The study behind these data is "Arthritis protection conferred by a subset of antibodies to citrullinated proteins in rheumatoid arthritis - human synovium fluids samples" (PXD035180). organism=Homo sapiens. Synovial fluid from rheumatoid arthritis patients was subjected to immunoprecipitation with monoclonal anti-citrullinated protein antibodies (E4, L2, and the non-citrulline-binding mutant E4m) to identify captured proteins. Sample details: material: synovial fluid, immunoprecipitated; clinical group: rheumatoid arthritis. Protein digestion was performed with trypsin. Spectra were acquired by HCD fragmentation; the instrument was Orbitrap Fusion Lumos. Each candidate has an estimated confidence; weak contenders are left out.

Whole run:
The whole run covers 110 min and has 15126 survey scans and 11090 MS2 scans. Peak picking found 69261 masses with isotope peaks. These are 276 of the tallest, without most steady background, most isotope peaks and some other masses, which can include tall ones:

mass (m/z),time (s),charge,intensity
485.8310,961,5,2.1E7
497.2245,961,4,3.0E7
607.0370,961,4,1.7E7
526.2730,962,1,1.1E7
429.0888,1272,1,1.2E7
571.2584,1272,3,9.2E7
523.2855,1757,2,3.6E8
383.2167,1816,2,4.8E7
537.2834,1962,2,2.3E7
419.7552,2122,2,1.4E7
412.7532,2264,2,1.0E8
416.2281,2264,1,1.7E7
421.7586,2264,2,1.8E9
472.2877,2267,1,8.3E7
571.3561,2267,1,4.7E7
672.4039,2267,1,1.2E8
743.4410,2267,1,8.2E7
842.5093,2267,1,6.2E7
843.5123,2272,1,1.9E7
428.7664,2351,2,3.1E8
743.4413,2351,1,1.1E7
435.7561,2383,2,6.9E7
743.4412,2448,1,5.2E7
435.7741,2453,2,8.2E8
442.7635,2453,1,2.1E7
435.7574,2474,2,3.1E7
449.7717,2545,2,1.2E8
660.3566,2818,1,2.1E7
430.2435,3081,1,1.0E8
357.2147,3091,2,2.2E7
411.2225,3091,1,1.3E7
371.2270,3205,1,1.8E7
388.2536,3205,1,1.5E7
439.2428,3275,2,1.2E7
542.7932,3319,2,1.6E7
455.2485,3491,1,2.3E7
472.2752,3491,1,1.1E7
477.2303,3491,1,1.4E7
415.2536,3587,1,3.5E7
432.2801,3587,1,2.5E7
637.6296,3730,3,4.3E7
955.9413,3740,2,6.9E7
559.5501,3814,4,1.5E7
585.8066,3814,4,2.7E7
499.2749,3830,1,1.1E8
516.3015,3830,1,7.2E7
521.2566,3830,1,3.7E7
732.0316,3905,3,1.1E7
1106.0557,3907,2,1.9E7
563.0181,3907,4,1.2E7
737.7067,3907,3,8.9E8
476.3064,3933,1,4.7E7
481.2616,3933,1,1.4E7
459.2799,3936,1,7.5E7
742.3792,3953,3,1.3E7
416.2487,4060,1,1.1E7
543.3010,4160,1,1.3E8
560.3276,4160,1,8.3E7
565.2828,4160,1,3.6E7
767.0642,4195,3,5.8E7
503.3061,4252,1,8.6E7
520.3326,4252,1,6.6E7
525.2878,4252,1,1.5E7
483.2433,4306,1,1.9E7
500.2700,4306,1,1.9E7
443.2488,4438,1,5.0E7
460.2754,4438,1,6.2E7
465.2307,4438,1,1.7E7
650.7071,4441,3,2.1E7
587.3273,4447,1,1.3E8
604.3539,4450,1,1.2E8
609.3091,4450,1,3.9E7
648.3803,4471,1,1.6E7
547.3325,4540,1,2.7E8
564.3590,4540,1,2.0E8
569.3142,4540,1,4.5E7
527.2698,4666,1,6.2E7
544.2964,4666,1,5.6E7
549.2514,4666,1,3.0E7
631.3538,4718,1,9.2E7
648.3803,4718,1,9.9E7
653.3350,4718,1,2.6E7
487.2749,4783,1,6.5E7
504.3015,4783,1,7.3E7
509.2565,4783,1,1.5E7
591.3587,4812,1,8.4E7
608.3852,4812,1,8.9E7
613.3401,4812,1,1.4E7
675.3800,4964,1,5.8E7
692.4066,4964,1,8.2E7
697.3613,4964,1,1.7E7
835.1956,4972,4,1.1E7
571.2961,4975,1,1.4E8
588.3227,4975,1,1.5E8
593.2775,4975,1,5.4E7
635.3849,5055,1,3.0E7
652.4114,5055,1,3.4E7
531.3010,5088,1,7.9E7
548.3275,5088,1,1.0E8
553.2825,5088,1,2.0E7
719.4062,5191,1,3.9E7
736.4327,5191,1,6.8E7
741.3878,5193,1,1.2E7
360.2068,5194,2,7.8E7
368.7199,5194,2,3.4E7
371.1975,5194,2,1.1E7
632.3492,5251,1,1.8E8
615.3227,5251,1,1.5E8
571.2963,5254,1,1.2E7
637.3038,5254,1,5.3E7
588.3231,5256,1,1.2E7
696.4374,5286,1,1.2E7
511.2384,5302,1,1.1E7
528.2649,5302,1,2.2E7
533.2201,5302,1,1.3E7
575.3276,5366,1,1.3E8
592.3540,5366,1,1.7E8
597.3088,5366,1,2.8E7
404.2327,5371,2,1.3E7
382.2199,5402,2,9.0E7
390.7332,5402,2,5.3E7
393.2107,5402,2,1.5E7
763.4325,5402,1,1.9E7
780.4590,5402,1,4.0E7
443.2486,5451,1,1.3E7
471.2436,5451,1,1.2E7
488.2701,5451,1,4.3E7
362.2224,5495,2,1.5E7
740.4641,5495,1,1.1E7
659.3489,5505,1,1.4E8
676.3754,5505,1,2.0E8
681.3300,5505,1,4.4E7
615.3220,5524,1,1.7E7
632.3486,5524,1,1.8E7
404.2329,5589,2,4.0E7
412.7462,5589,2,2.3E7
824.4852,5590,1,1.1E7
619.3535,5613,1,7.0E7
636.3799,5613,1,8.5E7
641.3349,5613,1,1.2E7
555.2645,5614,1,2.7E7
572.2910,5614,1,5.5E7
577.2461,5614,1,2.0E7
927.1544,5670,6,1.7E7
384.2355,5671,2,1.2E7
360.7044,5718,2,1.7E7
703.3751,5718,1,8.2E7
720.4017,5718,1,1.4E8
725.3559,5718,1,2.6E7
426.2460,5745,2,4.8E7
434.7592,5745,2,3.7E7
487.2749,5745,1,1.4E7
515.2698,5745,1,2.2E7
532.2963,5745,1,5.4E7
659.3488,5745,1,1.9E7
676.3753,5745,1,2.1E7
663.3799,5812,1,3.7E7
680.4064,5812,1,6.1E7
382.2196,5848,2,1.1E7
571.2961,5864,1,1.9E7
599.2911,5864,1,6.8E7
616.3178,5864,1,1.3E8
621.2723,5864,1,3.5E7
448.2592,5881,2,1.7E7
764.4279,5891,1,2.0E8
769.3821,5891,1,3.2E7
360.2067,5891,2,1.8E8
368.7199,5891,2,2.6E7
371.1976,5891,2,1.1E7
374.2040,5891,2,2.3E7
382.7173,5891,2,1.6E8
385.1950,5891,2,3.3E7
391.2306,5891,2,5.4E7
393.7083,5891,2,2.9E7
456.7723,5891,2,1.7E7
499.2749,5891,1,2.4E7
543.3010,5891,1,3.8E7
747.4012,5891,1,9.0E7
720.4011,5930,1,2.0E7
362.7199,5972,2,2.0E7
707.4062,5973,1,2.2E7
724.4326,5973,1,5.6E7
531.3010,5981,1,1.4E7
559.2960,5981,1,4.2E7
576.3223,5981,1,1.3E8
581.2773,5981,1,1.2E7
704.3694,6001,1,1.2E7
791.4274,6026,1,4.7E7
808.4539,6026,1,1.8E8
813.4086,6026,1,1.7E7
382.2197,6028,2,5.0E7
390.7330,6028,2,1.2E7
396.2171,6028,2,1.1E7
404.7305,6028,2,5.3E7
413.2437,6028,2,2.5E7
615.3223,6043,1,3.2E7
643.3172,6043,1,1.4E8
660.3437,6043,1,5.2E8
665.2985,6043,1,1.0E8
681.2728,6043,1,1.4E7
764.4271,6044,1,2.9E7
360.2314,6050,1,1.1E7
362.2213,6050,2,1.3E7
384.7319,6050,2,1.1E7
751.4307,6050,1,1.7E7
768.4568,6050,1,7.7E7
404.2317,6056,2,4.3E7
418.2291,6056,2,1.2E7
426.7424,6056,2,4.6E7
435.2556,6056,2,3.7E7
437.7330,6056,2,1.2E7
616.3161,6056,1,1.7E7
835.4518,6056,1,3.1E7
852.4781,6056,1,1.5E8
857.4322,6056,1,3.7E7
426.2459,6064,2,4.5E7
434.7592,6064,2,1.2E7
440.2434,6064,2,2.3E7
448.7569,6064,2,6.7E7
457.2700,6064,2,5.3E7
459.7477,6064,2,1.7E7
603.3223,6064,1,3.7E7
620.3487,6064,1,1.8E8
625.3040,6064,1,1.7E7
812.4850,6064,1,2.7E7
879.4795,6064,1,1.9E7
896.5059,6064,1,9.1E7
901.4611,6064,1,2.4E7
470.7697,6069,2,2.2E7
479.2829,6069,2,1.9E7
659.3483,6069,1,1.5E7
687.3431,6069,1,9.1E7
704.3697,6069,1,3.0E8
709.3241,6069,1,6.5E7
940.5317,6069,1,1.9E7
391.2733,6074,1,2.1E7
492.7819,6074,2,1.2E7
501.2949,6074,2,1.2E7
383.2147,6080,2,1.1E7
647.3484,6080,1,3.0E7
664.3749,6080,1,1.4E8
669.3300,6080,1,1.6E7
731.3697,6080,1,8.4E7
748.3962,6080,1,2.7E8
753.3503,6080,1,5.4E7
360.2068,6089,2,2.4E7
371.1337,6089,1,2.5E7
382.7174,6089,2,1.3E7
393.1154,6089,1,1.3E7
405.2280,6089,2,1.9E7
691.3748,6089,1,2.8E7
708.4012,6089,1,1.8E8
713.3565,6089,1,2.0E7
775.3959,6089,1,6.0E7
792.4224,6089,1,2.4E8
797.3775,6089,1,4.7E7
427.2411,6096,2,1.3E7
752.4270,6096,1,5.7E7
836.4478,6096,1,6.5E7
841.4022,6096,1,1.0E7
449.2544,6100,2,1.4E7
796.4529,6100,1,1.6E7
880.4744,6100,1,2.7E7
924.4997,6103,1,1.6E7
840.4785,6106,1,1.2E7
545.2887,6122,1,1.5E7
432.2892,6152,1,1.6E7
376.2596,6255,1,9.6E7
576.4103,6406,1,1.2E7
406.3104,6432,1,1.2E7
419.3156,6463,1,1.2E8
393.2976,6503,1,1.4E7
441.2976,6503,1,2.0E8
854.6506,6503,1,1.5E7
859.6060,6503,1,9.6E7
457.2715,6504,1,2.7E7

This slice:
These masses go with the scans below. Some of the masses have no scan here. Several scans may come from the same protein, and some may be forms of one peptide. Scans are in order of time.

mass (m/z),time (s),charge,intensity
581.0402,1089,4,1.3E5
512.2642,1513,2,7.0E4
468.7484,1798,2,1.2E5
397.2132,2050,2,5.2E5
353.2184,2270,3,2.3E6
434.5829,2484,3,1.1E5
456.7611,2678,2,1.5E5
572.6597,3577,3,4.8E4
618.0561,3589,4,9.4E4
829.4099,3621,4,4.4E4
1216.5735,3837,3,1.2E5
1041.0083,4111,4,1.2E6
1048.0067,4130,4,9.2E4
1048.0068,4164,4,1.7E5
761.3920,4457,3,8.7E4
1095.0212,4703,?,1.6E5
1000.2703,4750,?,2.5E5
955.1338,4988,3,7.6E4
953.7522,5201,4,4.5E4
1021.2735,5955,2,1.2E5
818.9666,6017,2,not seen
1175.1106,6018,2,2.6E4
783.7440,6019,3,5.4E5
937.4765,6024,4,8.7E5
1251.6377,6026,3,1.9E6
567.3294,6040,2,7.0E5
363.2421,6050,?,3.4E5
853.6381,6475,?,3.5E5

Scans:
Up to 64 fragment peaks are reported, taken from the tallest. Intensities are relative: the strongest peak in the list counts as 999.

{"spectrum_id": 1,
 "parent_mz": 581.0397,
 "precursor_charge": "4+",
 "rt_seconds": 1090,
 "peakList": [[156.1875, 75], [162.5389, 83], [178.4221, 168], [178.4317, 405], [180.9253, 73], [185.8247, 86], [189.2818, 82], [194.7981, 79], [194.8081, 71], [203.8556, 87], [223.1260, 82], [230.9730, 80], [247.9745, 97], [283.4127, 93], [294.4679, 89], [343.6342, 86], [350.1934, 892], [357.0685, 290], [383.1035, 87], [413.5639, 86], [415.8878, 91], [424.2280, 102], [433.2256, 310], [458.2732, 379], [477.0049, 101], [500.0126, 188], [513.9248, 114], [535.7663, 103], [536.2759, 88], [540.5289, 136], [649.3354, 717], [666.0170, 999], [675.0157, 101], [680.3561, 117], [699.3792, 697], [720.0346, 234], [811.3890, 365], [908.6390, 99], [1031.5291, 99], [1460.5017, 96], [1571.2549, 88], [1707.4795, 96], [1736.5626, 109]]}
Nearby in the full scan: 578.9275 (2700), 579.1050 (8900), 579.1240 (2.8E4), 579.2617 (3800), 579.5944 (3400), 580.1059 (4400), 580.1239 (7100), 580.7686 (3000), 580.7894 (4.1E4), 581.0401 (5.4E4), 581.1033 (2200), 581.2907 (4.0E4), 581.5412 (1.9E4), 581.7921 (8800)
Annotation: nothing assigned
Putative peptide: no reliable match

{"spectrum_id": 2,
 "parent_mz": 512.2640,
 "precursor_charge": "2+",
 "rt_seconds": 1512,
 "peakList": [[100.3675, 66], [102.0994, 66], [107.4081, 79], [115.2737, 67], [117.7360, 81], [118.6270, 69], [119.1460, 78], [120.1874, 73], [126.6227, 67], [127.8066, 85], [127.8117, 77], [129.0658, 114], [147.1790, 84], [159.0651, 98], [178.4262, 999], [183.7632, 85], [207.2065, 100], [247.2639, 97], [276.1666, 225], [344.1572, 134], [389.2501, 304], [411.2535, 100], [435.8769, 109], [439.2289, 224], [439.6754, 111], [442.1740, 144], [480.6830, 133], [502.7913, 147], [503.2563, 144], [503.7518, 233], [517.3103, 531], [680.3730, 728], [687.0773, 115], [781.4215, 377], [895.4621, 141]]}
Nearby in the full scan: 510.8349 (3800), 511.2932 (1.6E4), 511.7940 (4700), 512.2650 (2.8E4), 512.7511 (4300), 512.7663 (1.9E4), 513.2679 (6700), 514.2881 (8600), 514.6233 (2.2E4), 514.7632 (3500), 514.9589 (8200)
Annotation:
- 276.1666: y2
- 389.2501: y3
- 517.3103: y4
- 680.3730: y5
- 781.4215: y6
- 895.4621: y7
- 129.0658: b2
- 344.1572: b4
- 439.2289: y7-H2O++
- 503.2563: p-H2O++
- 503.7518: p-NH3++
Putative peptide: AGNTYQLTR - secure, 99%

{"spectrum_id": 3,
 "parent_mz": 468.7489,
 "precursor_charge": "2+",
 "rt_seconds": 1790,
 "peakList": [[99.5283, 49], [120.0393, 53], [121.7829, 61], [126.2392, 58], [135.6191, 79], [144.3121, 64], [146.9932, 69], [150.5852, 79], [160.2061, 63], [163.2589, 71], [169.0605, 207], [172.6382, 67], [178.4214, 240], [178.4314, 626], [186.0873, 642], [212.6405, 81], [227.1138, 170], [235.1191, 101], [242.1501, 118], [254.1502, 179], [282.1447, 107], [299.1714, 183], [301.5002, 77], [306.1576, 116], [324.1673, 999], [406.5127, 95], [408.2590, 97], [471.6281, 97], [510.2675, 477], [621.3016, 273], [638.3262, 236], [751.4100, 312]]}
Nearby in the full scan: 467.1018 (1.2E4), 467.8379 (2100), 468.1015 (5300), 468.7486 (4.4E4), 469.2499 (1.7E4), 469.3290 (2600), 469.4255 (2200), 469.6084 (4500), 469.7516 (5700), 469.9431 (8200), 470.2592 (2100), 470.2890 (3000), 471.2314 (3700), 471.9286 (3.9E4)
Annotation:
- 227.1138: y2
- 324.1673: y3
- 510.2675: y5
- 638.3262: y6
- 751.4100: y7
- 186.0873: b2
- 299.1714: b3
- 306.1576: y3-H2O
- 621.3016: y6-NH3
- 169.0605: b2-NH3
- 282.1447: b3-NH3
- 235.1191: internal PH
- 242.1501: internal LQ
Putative peptide: ANLQSVPHA - secure, 99%

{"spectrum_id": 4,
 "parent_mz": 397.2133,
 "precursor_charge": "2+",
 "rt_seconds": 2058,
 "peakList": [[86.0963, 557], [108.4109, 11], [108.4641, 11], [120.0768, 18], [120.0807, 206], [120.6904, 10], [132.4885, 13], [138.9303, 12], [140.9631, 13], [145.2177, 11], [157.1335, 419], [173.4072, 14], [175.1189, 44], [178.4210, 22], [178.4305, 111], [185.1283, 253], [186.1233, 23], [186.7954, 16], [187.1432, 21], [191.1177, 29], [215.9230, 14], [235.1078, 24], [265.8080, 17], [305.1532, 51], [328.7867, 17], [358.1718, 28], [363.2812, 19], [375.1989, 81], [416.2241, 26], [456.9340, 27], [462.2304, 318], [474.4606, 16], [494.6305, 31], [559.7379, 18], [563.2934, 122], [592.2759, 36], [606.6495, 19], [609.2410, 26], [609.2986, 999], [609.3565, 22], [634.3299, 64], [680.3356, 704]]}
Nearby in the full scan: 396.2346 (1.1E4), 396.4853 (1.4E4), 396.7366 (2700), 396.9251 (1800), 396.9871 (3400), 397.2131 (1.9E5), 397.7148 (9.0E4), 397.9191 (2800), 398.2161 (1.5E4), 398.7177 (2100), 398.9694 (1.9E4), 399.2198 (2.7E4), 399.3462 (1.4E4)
Annotation:
- 175.1189: y1
- 375.1989: y3
- 462.2304: y4
- 609.2986: y5
- 305.1532: y5++
- 680.3356: y6
- 185.1283: b2
- 358.1718: y3-NH3
- 592.2759: y5-NH3
- 157.1335: a2
- 235.1078: internal FS
- 86.0963: immonium L/I
- 120.0807: immonium F
Putative peptide: IAFSAT[Formyl]R - probable, 85% or none of these - outside chance, 15%

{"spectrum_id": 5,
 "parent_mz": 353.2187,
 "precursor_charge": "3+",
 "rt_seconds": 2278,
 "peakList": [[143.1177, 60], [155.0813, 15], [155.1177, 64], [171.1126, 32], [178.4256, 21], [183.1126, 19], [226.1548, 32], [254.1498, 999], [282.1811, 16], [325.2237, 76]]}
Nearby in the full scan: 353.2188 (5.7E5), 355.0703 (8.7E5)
Annotation: nothing assigned
Putative peptide: not identified

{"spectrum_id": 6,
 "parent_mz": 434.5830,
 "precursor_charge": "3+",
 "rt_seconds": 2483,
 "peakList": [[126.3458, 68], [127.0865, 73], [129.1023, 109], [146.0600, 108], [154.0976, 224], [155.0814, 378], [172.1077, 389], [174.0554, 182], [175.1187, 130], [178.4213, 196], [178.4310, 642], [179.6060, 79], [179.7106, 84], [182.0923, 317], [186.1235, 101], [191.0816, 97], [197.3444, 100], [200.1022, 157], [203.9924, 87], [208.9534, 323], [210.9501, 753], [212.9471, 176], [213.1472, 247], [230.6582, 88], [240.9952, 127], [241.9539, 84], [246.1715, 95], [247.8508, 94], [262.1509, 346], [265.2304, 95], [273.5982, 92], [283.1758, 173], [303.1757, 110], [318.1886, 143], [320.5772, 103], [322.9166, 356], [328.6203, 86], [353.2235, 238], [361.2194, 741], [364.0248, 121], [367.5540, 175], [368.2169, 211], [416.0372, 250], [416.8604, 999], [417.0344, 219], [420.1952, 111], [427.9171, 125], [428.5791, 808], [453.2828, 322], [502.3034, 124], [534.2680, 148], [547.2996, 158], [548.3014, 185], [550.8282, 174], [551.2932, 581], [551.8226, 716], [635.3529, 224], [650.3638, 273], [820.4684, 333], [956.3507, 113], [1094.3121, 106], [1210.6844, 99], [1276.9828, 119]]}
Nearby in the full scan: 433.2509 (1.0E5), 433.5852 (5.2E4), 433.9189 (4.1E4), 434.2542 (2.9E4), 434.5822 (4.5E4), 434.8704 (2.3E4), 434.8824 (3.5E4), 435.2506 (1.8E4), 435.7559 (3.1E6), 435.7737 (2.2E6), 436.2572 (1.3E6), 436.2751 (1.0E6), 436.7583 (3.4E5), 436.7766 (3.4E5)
Annotation:
- 175.1187: y1
- 262.1509: y2
- 361.2194: y3
- 551.2932: y4
- 650.3638: y5
- 820.4684: y7
- 551.8226: y10++
- 368.2169: y10+++
- 200.1022: b2
- 534.2680: y4-NH3
- 182.0923: b2-H2O
- 635.3529: b7-NH3
- 172.1077: a2
- 428.5791: p-H2O+++
- 283.1758: internal PGK
- 453.2828: internal PGKGL
- 502.3034: internal LVW[Trp->Kynurenin]V
Putative peptide: QAPGKGLVW[Trp->Kynurenin]VSR - probable, 90%

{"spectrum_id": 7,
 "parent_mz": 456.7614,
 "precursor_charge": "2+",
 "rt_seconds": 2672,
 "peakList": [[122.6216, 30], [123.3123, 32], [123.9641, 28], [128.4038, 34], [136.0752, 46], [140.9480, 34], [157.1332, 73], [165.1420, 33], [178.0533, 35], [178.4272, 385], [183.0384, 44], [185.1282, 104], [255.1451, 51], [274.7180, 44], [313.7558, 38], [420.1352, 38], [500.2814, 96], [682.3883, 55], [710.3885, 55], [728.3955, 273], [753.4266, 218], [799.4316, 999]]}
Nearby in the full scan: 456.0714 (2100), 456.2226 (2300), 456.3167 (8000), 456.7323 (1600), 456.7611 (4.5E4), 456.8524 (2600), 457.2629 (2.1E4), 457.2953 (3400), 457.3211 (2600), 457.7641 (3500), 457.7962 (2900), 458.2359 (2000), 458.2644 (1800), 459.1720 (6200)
Annotation:
- 500.2814: y4
- 728.3955: y6
- 799.4316: y7
- 185.1282: b2
- 255.1451: y2-NH3
- 710.3885: y6-H2O
- 157.1332: a2
Putative peptide: LADILS[Formyl]PR - uncertain, 40% or none of these - uncertain, 60%

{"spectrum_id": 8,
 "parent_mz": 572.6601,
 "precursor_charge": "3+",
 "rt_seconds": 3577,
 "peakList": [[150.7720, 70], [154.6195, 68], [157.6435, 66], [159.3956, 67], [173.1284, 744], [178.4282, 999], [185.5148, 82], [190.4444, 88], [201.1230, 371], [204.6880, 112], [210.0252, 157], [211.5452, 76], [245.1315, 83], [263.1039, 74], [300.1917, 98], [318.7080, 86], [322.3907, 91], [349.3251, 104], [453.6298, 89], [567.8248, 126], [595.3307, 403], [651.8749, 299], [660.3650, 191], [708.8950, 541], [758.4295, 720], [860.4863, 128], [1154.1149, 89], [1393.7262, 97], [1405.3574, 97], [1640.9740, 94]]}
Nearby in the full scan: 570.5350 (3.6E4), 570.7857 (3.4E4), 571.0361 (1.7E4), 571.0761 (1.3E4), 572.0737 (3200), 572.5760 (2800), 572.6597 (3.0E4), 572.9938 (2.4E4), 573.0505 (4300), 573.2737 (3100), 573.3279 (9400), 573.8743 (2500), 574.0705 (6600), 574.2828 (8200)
Annotation:
- 660.3650: y6
- 860.4863: y8
- 595.3307: y12++
- 651.8749: y13++
- 708.8950: y14++
- 758.4295: y15++
- 201.1230: b2
- 300.1917: b3
- 173.1284: a2
Putative peptide: SLVNLGGSKSIS[Formyl]ISVAR - outside chance, 20% or SLVNLGGSKSISIS[Formyl]VAR - outside chance, 20% or none of these - uncertain, 60%

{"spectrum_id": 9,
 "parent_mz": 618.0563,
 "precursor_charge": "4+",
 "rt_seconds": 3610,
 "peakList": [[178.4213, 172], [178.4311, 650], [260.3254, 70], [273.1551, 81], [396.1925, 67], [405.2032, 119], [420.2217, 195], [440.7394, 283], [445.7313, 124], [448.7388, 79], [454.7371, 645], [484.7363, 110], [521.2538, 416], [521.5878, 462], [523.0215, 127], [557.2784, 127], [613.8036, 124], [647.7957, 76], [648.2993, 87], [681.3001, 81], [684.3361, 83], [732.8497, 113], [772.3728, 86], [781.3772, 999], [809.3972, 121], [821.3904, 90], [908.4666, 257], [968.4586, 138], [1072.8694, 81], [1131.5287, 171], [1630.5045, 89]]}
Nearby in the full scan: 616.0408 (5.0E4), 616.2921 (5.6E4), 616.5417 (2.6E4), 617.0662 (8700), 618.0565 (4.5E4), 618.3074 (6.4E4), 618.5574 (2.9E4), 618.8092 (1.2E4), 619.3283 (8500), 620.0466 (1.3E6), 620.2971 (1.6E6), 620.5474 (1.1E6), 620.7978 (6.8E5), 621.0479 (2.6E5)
Annotation:
- 557.2784: y5
- 821.3904: y7
- 968.4586: y8
- 484.7363: y8++
- 1131.5287: y9
- 647.7957: y10++
- 732.8497: y12++
- 781.3772: y13++
- 521.2538: y13+++
- 273.1551: b3
- 420.2217: b4
- 681.3001: b6
- 809.3972: b7
- 405.2032: b7++
- 908.4666: b8
- 454.7371: b8++
- 772.3728: y13-H2O++
- 396.1925: b7-H2O++
- 445.7313: b8-H2O++
- 613.8036: p-NH3++++
- 521.5878: y13+++ iso1
- 648.2993: y10++ iso1
Putative peptide: SGKFTC[Carbamidomethyl]KVPGLYYFTYHASSR - secure, 99%

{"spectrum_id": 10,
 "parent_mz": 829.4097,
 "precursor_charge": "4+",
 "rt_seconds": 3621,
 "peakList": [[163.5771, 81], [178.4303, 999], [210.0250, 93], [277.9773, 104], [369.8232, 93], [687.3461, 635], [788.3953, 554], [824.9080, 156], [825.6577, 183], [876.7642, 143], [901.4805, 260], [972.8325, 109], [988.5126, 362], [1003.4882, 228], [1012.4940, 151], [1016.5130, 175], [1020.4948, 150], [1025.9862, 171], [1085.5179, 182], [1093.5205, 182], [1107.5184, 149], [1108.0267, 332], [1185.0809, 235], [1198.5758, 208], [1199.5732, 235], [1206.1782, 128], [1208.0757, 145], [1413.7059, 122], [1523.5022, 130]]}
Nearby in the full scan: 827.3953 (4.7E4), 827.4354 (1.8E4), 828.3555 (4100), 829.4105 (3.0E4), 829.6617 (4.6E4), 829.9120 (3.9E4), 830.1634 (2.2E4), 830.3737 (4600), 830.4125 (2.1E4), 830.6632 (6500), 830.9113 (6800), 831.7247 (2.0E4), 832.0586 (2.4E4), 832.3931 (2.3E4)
Annotation:
- 687.3461: y5
- 788.3953: y6
- 901.4805: y7
- 988.5126: y8
- 1108.0267: y19++
- 1025.9862: b20++
- 1107.5184: b21++
- 876.7642: b25+++
- 824.9080: p-H2O++++
Putative peptide: AGVETTTPSKQS[Formyl]NNKYAASSYLSLTPEQWK - outside chance, 10% or AGVETTTPSKQSNNKYAAS[Formyl]SYLSLTPEQWK - outside chance, 10% or AGVETTTPSKQSNNKYAASS[Formyl]YLSLTPEQWK - outside chance, 10% or none of these - favoured, 70%

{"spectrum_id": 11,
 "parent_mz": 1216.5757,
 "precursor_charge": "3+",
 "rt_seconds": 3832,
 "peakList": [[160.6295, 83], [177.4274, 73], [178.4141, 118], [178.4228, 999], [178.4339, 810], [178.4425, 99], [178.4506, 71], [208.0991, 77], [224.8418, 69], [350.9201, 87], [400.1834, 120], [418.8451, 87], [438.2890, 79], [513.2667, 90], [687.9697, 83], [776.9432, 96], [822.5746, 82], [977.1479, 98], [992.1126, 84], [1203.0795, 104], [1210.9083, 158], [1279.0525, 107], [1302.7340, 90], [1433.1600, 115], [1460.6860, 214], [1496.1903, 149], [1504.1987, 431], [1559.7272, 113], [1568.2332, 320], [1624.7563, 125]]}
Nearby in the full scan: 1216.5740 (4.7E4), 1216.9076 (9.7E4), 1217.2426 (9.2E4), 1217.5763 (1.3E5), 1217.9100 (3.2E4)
Annotation: nothing assigned
Putative peptide: unassigned

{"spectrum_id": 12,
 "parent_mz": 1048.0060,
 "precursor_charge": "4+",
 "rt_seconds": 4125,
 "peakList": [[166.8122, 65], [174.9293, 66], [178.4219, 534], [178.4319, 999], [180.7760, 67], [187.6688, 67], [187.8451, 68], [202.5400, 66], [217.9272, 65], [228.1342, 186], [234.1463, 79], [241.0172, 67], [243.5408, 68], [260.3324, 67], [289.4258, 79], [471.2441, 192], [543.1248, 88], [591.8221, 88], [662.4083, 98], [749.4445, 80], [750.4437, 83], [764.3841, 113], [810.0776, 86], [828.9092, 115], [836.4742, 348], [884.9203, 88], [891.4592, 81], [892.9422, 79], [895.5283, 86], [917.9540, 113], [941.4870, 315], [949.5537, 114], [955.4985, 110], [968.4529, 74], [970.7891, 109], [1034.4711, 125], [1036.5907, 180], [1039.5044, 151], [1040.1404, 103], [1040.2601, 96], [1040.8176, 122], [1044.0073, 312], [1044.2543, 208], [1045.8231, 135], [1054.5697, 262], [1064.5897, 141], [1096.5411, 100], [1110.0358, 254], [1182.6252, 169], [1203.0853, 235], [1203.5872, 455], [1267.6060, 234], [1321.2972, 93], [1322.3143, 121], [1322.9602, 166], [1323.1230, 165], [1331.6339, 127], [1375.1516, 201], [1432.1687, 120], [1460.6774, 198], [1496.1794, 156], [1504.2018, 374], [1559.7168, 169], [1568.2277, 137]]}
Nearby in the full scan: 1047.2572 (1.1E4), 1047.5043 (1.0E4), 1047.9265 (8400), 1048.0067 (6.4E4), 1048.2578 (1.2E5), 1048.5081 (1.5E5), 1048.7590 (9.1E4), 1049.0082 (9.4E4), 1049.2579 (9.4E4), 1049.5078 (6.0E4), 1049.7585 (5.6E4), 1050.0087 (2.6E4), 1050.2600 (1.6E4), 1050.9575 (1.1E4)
Annotation:
- 234.1463: y2
- 662.4083: y6
- 749.4445: y7
- 836.4742: y8
- 949.5537: y9
- 1036.5907: y10
- 1110.0358: y20++
- 1203.0853: y22++
- 1267.6060: y23++
- 1331.6339: y24++
- 1375.1516: y25++
- 1432.1687: y26++
- 1460.6774: y27++
- 1504.2018: y28++
- 1568.2277: y29++
- 1045.8231: y29+++
- 1321.2972: y36+++
- 228.1342: b2
- 941.4870: b8
- 471.2441: b8++
- 1054.5697: b9
- 1182.6252: b10
- 591.8221: b10++
- 764.3841: b14++
- 892.9422: b16++
- 1323.1230: y24-NH3++
- 1559.7168: y29-NH3++
- 1203.5872: y22++ iso1
Putative peptide: VQWKVDNALQSGNSQESVTEQDSKDS[Formyl]TYSLSSTLTLSK - outside chance, 10% or VQWKVDNALQSGNSQESVTEQDS[Formyl]KDSTYSLSSTLTLSK - outside chance, 10% or VQWKVDNALQSGNSQESVTEQDSKDSTYS[Formyl]LSSTLTLSK - outside chance, 5% or VQWKVDNALQSGNSQESVTEQDSKDST[Formyl]YSLSSTLTLSK - outside chance, 5% or none of these - favoured, 70%

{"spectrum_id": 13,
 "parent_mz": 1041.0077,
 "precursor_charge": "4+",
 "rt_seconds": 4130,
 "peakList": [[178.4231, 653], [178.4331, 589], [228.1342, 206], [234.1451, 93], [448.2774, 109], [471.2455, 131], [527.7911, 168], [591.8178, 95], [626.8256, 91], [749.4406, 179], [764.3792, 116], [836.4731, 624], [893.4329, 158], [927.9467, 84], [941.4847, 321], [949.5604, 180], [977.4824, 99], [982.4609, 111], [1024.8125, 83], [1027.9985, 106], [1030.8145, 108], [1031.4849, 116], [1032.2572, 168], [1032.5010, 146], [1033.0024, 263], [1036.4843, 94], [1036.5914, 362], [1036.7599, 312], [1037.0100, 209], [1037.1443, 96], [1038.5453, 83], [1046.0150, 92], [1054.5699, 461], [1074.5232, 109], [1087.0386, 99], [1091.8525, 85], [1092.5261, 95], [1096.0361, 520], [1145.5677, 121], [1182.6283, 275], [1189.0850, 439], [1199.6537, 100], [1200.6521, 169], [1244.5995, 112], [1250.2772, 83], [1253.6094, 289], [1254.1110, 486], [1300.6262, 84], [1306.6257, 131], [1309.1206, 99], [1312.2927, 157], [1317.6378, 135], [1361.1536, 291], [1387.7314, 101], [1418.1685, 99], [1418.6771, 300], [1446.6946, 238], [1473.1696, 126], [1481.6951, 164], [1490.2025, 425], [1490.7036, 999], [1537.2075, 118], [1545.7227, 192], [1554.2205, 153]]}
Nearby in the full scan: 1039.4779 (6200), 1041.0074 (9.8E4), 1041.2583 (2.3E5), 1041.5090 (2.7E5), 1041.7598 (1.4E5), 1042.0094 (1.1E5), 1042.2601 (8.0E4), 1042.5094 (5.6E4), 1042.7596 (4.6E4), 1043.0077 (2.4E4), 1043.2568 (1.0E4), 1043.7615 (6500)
Annotation:
- 234.1451: y2
- 448.2774: y4
- 749.4406: y7
- 836.4731: y8
- 949.5604: y9
- 1036.5914: y10
- 1199.6537: y11
- 1387.7314: y13
- 1096.0361: y20++
- 1145.5677: y21++
- 1189.0850: y22++
- 1253.6094: y23++
- 1317.6378: y24++
- 1361.1536: y25++
- 1418.1685: y26++
- 1446.6946: y27++
- 1490.2025: y28++
- 1554.2205: y29++
- 1036.4843: y29+++
- 228.1342: b2
- 941.4847: b8
- 471.2455: b8++
- 1054.5699: b9
- 527.7911: b9++
- 1182.6283: b10
- 591.8178: b10++
- 764.3792: b14++
- 1481.6951: b27++
- 1087.0386: y20-H2O++
- 1244.5995: y23-H2O++
- 1309.1206: y24-NH3++
- 1545.7227: y29-NH3++
- 626.8256: b11-NH3++
- 1027.9985: b19-NH3++
- 1473.1696: b27-NH3++
- 1036.7599: p-NH3++++
- 1037.0100: p-NH3++++ iso1
- 1254.1110: y23++ iso1
- 1418.6771: y26++ iso1
- 1490.7036: y28++ iso1
Putative peptide: VQWKVDNALQSGNSQESVTEQDSKDSTYSLSSTLTLSK - secure, 99%

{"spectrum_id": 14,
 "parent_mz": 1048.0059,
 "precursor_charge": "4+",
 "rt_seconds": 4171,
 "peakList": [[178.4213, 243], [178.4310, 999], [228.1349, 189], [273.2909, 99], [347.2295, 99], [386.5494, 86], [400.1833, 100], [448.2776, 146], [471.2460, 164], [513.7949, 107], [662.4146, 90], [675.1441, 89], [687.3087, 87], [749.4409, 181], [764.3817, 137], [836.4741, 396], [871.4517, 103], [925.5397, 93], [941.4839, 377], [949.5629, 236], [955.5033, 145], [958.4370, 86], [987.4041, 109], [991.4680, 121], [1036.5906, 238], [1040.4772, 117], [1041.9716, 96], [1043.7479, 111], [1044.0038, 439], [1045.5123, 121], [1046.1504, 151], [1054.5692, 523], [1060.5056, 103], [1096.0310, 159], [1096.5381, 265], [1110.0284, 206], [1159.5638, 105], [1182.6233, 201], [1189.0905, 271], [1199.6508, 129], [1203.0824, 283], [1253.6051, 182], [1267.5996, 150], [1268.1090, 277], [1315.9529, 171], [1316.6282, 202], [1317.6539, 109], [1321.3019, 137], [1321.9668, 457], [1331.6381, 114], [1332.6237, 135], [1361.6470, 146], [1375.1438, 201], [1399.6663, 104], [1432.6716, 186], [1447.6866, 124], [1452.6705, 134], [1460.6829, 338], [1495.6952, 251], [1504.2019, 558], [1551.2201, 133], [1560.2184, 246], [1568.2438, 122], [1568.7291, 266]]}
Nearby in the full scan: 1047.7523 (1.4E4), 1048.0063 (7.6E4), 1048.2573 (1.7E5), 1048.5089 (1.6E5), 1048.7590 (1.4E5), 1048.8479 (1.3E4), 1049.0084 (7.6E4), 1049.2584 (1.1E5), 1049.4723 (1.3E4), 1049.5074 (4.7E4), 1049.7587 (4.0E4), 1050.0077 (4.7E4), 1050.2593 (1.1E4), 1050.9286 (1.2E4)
Annotation:
- 347.2295: y3
- 448.2776: y4
- 662.4146: y6
- 749.4409: y7
- 836.4741: y8
- 949.5629: y9
- 1036.5906: y10
- 1199.6508: y11
- 1045.5123: y19++
- 1110.0284: y20++
- 1159.5638: y21++
- 1203.0824: y22++
- 1267.5996: y23++
- 1331.6381: y24++
- 1375.1438: y25++
- 1460.6829: y27++
- 1504.2019: y28++
- 1568.2438: y29++
- 1321.3019: y36+++
- 228.1349: b2
- 941.4839: b8
- 471.2460: b8++
- 1054.5692: b9
- 1182.6233: b10
- 764.3817: b14++
- 1495.6952: b27++
- 1043.7479: p-NH3++++
- 400.1833: internal VDNA
- 1044.0038: p-NH3++++ iso1
- 1268.1090: y23++ iso1
Putative peptide: VQWKVDNALQSGNSQESVT[Formyl]EQDSKDSTYSLSSTLTLSK - uncertain, 45% or VQWKVDNALQSGNSQES[Formyl]VTEQDSKDSTYSLSSTLTLSK - outside chance, 15% or VQWKVDNALQSGNSQESVTEQDSKDS[Formyl]TYSLSSTLTLSK - outside chance, 10% or VQWKVDNALQSGNSQESVTEQDS[Formyl]KDSTYSLSSTLTLSK - outside chance, 10% or none of these - outside chance, 20%

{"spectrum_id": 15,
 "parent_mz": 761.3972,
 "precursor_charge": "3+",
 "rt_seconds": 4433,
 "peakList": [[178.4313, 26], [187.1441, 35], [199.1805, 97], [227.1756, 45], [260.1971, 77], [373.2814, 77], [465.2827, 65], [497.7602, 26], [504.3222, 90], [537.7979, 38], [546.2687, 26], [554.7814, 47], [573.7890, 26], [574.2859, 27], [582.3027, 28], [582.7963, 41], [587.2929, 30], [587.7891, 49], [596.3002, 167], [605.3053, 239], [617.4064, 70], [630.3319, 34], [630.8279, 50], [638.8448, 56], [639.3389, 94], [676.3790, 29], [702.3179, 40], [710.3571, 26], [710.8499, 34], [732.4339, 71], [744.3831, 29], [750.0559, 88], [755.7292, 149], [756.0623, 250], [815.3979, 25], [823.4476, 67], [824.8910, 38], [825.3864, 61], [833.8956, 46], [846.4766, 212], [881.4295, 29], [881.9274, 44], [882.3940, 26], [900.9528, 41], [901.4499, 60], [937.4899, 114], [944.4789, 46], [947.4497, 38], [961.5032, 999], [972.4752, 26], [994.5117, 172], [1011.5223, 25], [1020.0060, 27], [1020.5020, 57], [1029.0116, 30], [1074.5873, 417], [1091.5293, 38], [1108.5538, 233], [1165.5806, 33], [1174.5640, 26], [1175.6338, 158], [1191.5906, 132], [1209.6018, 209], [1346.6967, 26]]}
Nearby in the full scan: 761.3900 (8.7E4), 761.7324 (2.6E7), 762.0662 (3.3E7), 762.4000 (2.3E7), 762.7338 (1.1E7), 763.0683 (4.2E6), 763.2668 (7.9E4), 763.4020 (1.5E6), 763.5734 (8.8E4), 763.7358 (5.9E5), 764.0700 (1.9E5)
Annotation: nothing assigned
Putative peptide: unknown

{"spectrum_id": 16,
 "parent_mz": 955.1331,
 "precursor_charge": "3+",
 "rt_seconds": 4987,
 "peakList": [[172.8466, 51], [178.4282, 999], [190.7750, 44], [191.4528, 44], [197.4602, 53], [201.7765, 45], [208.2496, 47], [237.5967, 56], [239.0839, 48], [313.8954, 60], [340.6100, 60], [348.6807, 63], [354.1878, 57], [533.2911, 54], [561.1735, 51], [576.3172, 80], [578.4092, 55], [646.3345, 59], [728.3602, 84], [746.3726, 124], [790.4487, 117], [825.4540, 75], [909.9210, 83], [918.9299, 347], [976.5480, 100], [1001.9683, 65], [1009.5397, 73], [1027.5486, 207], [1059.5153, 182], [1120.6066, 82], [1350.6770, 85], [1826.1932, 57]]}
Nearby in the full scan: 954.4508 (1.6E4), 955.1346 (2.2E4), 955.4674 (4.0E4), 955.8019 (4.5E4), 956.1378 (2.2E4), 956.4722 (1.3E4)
Annotation:
- 576.3172: y5
- 790.4487: y7
- 976.5480: y9
- 1120.6066: y11
- 918.9299: y18++
- 1059.5153: y21++
- 746.3726: b7
- 1027.5486: b10
- 909.9210: y18-H2O++
- 728.3602: b7-H2O
- 1009.5397: b10-H2O
Putative peptide: TTPPSVYPLAPGC[Carbamidomethyl]GDT[Formyl]TGSSVTLGC[Carbamidomethyl]LVK - outside chance, 20% or TTPPSVYPLAPGC[Carbamidomethyl]GDTT[Formyl]GSSVTLGC[Carbamidomethyl]LVK - outside chance, 20% or none of these - uncertain, 60%

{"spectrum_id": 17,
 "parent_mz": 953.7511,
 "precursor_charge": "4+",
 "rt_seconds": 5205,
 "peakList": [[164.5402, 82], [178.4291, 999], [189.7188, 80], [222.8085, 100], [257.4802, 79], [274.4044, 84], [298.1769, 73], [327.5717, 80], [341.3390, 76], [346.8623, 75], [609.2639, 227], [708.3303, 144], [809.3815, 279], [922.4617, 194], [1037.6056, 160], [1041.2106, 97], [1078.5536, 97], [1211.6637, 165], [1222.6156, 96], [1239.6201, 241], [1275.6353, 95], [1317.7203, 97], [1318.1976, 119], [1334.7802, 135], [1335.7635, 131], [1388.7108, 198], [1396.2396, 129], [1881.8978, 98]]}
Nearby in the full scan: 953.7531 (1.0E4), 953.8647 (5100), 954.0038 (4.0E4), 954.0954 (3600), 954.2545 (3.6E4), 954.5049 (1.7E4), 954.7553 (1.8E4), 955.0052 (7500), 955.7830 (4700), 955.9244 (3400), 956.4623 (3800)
Annotation:
- 609.2639: y4
- 708.3303: y5
- 809.3815: y6
- 922.4617: y7
- 1078.5536: y9
- 1239.6201: y22++
- 1037.6056: b10
- 1334.7802: b13
- 1396.2396: b27++
- 298.1769: internal VTP
Putative peptide: DAPIVNKVVTPLSPPTNLHLEANPDTGVLTVSW[Dioxidation]ER - outside chance, 35% or none of these - favoured, 65%

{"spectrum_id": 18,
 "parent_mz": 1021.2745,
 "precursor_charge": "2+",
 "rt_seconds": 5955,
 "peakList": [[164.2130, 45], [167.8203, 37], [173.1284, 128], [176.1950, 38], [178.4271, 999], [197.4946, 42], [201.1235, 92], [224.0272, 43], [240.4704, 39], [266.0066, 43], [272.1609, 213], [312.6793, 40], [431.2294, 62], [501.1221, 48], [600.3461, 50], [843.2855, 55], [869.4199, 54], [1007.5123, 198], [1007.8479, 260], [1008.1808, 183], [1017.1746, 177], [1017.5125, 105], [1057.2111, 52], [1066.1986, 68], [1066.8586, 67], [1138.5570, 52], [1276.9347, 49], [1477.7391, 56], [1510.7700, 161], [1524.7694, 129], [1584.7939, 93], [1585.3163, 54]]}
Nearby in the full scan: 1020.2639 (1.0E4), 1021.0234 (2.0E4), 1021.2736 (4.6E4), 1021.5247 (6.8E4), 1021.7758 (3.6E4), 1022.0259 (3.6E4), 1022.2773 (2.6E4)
Annotation: nothing assigned
Putative peptide: no confident match

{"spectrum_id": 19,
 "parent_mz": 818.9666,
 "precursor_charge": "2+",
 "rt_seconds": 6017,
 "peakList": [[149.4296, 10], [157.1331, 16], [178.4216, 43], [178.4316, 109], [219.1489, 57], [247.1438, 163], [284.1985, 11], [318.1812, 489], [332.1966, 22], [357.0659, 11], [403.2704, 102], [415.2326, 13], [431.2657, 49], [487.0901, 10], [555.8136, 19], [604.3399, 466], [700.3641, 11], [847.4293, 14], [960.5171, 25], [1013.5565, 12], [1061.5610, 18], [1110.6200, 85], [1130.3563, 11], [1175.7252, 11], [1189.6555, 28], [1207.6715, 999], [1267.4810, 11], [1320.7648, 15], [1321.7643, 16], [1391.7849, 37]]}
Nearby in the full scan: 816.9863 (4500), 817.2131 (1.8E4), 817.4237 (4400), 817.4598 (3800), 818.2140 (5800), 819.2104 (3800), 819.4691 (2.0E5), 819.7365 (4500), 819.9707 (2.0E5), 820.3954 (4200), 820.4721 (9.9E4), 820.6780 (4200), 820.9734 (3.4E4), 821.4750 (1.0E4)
Annotation: nothing assigned
Putative peptide: unidentified

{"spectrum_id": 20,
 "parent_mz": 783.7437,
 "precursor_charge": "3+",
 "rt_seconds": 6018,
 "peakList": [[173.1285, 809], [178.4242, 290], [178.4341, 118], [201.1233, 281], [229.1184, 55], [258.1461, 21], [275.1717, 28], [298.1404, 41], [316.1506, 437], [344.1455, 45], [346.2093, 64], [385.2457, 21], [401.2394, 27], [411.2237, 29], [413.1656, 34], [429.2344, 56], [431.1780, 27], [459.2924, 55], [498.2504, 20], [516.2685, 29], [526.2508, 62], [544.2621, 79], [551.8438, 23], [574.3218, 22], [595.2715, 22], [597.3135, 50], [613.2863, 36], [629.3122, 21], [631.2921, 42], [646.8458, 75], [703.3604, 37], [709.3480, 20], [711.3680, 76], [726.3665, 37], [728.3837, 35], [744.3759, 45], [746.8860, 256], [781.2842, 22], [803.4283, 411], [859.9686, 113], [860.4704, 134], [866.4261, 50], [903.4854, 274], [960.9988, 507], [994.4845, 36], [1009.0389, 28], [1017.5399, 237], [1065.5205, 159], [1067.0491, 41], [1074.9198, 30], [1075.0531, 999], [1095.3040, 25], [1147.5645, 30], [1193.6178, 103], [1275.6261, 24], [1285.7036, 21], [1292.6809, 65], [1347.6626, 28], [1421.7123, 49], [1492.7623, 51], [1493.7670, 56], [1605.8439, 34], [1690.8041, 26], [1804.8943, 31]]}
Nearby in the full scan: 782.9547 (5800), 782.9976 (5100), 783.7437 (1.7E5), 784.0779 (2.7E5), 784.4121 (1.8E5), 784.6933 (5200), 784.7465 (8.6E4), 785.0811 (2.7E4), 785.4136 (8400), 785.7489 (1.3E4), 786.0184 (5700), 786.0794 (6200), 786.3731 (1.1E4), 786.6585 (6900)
Annotation:
- 275.1717: y2
- 346.2093: y3
- 459.2924: y4
- 574.3218: y5
- 703.3604: y6
- 866.4261: y7
- 994.4845: y8
- 1065.5205: y9
- 1193.6178: y10
- 597.3135: y10++
- 1292.6809: y11
- 646.8458: y11++
- 711.3680: y12++
- 1492.7623: y13
- 746.8860: y13++
- 1605.8439: y14
- 803.4283: y14++
- 859.9686: y15++
- 903.4854: y16++
- 960.9988: y17++
- 1017.5399: y18++
- 1075.0531: y19++
- 201.1233: b2
- 316.1506: b3
- 429.2344: b4
- 544.2621: b5
- 631.2921: b6
- 744.3759: b7
- 258.1461: y2-NH3
- 298.1404: b3-H2O
- 411.2237: b4-H2O
- 526.2508: b5-H2O
- 613.2863: b6-H2O
- 726.3665: b7-H2O
- 173.1285: a2
- 401.2394: a4
- 516.2685: a5
- 229.1184: internal LD
- 344.1455: internal DLD
- 385.2457: internal SIIA
- 431.1780: internal DLDS
- 860.4704: y15++ iso1
- 1493.7670: y13 iso1
Putative peptide: SLDLDSIIAEVKAQYEDIAQK - secure, 99%

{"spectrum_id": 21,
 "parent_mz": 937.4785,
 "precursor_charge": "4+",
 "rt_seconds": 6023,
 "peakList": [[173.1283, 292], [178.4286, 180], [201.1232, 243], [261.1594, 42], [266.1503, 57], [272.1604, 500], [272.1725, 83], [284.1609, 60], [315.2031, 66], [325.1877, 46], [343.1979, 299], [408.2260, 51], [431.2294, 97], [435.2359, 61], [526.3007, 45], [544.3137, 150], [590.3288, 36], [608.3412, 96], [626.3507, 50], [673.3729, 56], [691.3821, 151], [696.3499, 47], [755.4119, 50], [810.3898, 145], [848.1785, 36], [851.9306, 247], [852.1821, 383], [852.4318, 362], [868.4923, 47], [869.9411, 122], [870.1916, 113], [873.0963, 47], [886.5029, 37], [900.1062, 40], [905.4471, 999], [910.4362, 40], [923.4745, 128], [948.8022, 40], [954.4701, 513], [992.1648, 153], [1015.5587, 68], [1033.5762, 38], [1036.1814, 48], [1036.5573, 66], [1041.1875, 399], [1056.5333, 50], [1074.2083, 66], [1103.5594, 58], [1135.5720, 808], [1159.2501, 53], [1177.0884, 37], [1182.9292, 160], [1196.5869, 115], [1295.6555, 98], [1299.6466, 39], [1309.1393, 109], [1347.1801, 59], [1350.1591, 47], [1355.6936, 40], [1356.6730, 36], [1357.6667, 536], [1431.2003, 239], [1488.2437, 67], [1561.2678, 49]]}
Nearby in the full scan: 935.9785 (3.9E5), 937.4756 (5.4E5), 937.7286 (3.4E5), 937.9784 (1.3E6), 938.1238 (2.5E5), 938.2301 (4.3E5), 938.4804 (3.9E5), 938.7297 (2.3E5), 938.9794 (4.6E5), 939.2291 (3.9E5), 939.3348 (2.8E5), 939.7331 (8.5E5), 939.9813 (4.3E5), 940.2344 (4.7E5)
Annotation:
- 272.1725: y2
- 435.2359: y3
- 696.3499: y5
- 810.3898: y6
- 923.4745: y7
- 1036.5573: y8
- 1196.5869: y9
- 1295.6555: y10
- 1309.1393: y23++
- 873.0963: y23+++
- 1357.6667: y24++
- 905.4471: y24+++
- 1431.2003: y25++
- 954.4701: y25+++
- 992.1648: y26+++
- 1561.2678: y27++
- 1041.1875: y27+++
- 1074.2083: y28+++
- 1135.5720: y30+++
- 1159.2501: y31+++
- 1182.9292: y32+++
- 201.1232: b2
- 272.1604: b3
- 343.1979: b4
- 626.3507: b7
- 886.5029: b9
- 1033.5762: b10
- 1177.0884: b23++
- 325.1877: b4-H2O
- 608.3412: b7-H2O
- 755.4119: b8-H2O
- 868.4923: b9-H2O
- 1015.5587: b10-H2O
- 173.1283: a2
- 315.2031: a4
- 261.1594: internal FI
- 266.1503: internal PSV-H2O
- 284.1609: internal PSV
- 408.2260: internal FIF
- 431.2294: internal PSVF
- 544.3137: internal PSVFI
- 691.3821: internal PSVFIF
Putative peptide: TVAAPSVFIFPPSDEQLKSGTASVVC[Carbamidomethyl]LLNNFYPR + a sodium ion in place of a proton (+21.982 Da) (site open) - probable, 90%

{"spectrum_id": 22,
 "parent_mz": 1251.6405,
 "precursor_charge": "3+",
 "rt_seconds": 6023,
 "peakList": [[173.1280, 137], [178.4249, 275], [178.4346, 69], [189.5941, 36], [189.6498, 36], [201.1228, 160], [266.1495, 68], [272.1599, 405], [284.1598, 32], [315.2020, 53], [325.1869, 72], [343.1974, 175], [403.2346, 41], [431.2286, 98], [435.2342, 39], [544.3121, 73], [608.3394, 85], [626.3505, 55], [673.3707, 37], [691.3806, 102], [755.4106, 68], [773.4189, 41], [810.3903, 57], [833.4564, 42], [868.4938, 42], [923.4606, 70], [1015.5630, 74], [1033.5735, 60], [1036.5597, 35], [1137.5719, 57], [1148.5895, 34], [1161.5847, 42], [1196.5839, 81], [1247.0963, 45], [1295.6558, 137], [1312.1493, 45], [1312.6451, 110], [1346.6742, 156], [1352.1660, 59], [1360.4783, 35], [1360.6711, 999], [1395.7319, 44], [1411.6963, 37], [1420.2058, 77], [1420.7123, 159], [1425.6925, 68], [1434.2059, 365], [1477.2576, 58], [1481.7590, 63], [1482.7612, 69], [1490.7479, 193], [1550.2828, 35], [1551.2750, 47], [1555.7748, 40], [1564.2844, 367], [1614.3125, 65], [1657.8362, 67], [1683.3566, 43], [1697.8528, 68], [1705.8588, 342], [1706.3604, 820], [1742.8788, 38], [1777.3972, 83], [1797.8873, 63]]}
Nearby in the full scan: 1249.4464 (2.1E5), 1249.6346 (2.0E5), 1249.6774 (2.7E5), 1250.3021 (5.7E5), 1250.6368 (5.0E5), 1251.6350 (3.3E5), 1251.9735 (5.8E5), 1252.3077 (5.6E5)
Against scan 21, this peptide measures about 6.01 Da heavier. The peaks in common include that scan's b4, b7, b10, y3, y6, y8, y9 and y10. Moved by the same mass, divided by the ion's charge: scan 21's y23++ to 1312.1493, y24++ to 1360.6711, y25++ to 1434.2059, y27++ to 1564.2844.
Annotation:
- 435.2342: y3
- 810.3903: y6
- 1036.5597: y8
- 1196.5839: y9
- 1295.6558: y10
- 1481.7590: y12
- 1797.8873: y16
- 1148.5895: y20++
- 1312.1493: y23++
- 1360.6711: y24++
- 1434.2059: y25++
- 1490.7479: y26++
- 1564.2844: y27++
- 1705.8588: y30++
- 201.1228: b2
- 272.1599: b3
- 343.1974: b4
- 626.3505: b7
- 773.4189: b8
- 1033.5735: b10
- 1352.1660: y24-NH3++
- 1425.6925: y25-NH3++
- 1555.7748: y27-NH3++
- 325.1869: b4-H2O
- 608.3394: b7-H2O
- 755.4106: b8-H2O
- 868.4938: b9-H2O
- 1015.5630: b10-H2O
- 173.1280: a2
- 315.2020: a4
- 266.1495: internal PSV-H2O
- 284.1598: internal PSV
- 431.2286: internal PSVF
- 544.3121: internal PSVFI
- 691.3806: internal PSVFIF
- 1312.6451: y23++ iso1
- 1482.7612: y12 iso1
- 1706.3604: y30++ iso1
Putative peptide: TVAAPSVFIFPPS[Formyl]DEQLKSGTASVVC[Carbamidomethyl]LLNNFYPR - probable, 85% or none of these - outside chance, 15%

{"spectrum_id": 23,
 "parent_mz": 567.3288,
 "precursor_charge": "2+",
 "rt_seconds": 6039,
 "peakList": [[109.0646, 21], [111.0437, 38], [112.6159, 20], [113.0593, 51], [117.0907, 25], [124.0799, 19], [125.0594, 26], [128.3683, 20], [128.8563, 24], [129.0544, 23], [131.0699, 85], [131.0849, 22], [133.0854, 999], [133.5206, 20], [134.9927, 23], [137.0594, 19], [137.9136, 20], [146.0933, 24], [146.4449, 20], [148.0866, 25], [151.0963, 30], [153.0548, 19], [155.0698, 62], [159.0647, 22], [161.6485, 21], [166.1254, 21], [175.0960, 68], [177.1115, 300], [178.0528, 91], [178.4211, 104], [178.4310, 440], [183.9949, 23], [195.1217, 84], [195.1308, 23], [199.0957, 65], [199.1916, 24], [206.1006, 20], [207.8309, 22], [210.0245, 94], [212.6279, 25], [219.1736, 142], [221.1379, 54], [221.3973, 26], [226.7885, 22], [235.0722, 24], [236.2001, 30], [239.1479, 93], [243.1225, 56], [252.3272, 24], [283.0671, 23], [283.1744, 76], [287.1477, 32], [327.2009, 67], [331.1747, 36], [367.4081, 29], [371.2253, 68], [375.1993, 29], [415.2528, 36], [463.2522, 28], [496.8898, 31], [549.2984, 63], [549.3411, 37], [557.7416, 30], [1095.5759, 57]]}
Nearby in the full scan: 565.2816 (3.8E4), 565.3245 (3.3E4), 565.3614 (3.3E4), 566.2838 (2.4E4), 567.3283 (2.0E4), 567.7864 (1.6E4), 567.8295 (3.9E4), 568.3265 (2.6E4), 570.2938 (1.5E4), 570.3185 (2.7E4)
Annotation: nothing assigned
Putative peptide: no confident match

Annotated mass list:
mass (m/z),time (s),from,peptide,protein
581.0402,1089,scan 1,unknown,-
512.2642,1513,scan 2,AGNTYQLTR,APOL1
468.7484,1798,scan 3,ANLQSVPHA,APOL1
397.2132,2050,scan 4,IAFSAT[Formyl]R,C1QB
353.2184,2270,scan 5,unknown,-
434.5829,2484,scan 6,QAPGKGLVW[Trp->Kynurenin]VSR,IGHV3-74
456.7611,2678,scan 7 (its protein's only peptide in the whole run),LADILS[Formyl]PR (only a guess),"ARHGEF17, if the peptide is right (rests on one peptide)"
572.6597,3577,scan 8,SLVNLGGSKSIS[Formyl]ISVAR (only a guess),"KRT1 (or a close relative), a contaminant, if the peptide is right"
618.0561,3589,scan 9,SGKFTC[Carbamidomethyl]KVPGLYYFTYHASSR,C1QB
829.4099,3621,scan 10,AGVETTTPSKQS[Formyl]NNKYAASSYLSLTPEQWK (only a guess),"IGLC2 (or a close relative), if the peptide is right"
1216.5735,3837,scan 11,unknown,-
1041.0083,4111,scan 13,VQWKVDNALQSGNSQESVTEQDSKDSTYSLSSTLTLSK,Immunoglobulin kappa light chain (P0DOX7) (or a close relative)
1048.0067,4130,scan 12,VQWKVDNALQSGNSQESVTEQDSKDS[Formyl]TYSLSSTLTLSK (only a guess),"Immunoglobulin kappa light chain (P0DOX7) (or a close relative), if the peptide is right"
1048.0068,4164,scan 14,VQWKVDNALQSGNSQESVT[Formyl]EQDSKDSTYSLSSTLTLSK (only a guess),"Immunoglobulin kappa light chain (P0DOX7) (or a close relative), if the peptide is right"
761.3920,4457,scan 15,unknown,-
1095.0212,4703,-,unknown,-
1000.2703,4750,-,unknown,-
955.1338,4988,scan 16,TTPPSVYPLAPGC[Carbamidomethyl]GDT[Formyl]TGSSVTLGC[Carbamidomethyl]LVK (only a guess),-
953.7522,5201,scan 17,DAPIVNKVVTPLSPPTNLHLEANPDTGVLTVSW[Dioxidation]ER (only a guess),"FN1, if the peptide is right"
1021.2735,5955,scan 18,unknown,-
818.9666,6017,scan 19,unknown,-
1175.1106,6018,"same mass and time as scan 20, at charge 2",SLDLDSIIAEVKAQYEDIAQK,"KRT1 (or a close relative), a contaminant"
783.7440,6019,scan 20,SLDLDSIIAEVKAQYEDIAQK,"KRT1 (or a close relative), a contaminant"
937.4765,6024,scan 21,TVAAPSVFIFPPSDEQLKSGTASVVC[Carbamidomethyl]LLNNFYPR with a sodium ion in place of a proton (+21.982 Da); the site is not settled,Immunoglobulin kappa light chain (P0DOX7) (or a close relative)
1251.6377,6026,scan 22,TVAAPSVFIFPPS[Formyl]DEQLKSGTASVVC[Carbamidomethyl]LLNNFYPR,Immunoglobulin kappa light chain (P0DOX7) (or a close relative)
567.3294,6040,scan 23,unknown,-
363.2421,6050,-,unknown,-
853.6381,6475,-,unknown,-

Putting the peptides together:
- Scans 2 and 3: 2 peptides of Apolipoprotein L1 (APOL1, O14791). These scans cover residues 269-277 and 291-299 of its 398 residues.
- Scans 4 and 9: 2 peptides of Complement C1q subcomponent subunit B (C1QB, P02746). These scans cover residues 122-128 and 157-177 of its 253 residues.
- Scans 13, 21 and 22: 2 peptides of Immunoglobulin kappa light chain (P0DOX7). These scans cover residues 109-142 and 146-183 of its 214 residues. Each could also come from a close relative. Scans 12 and 14 may belong here too.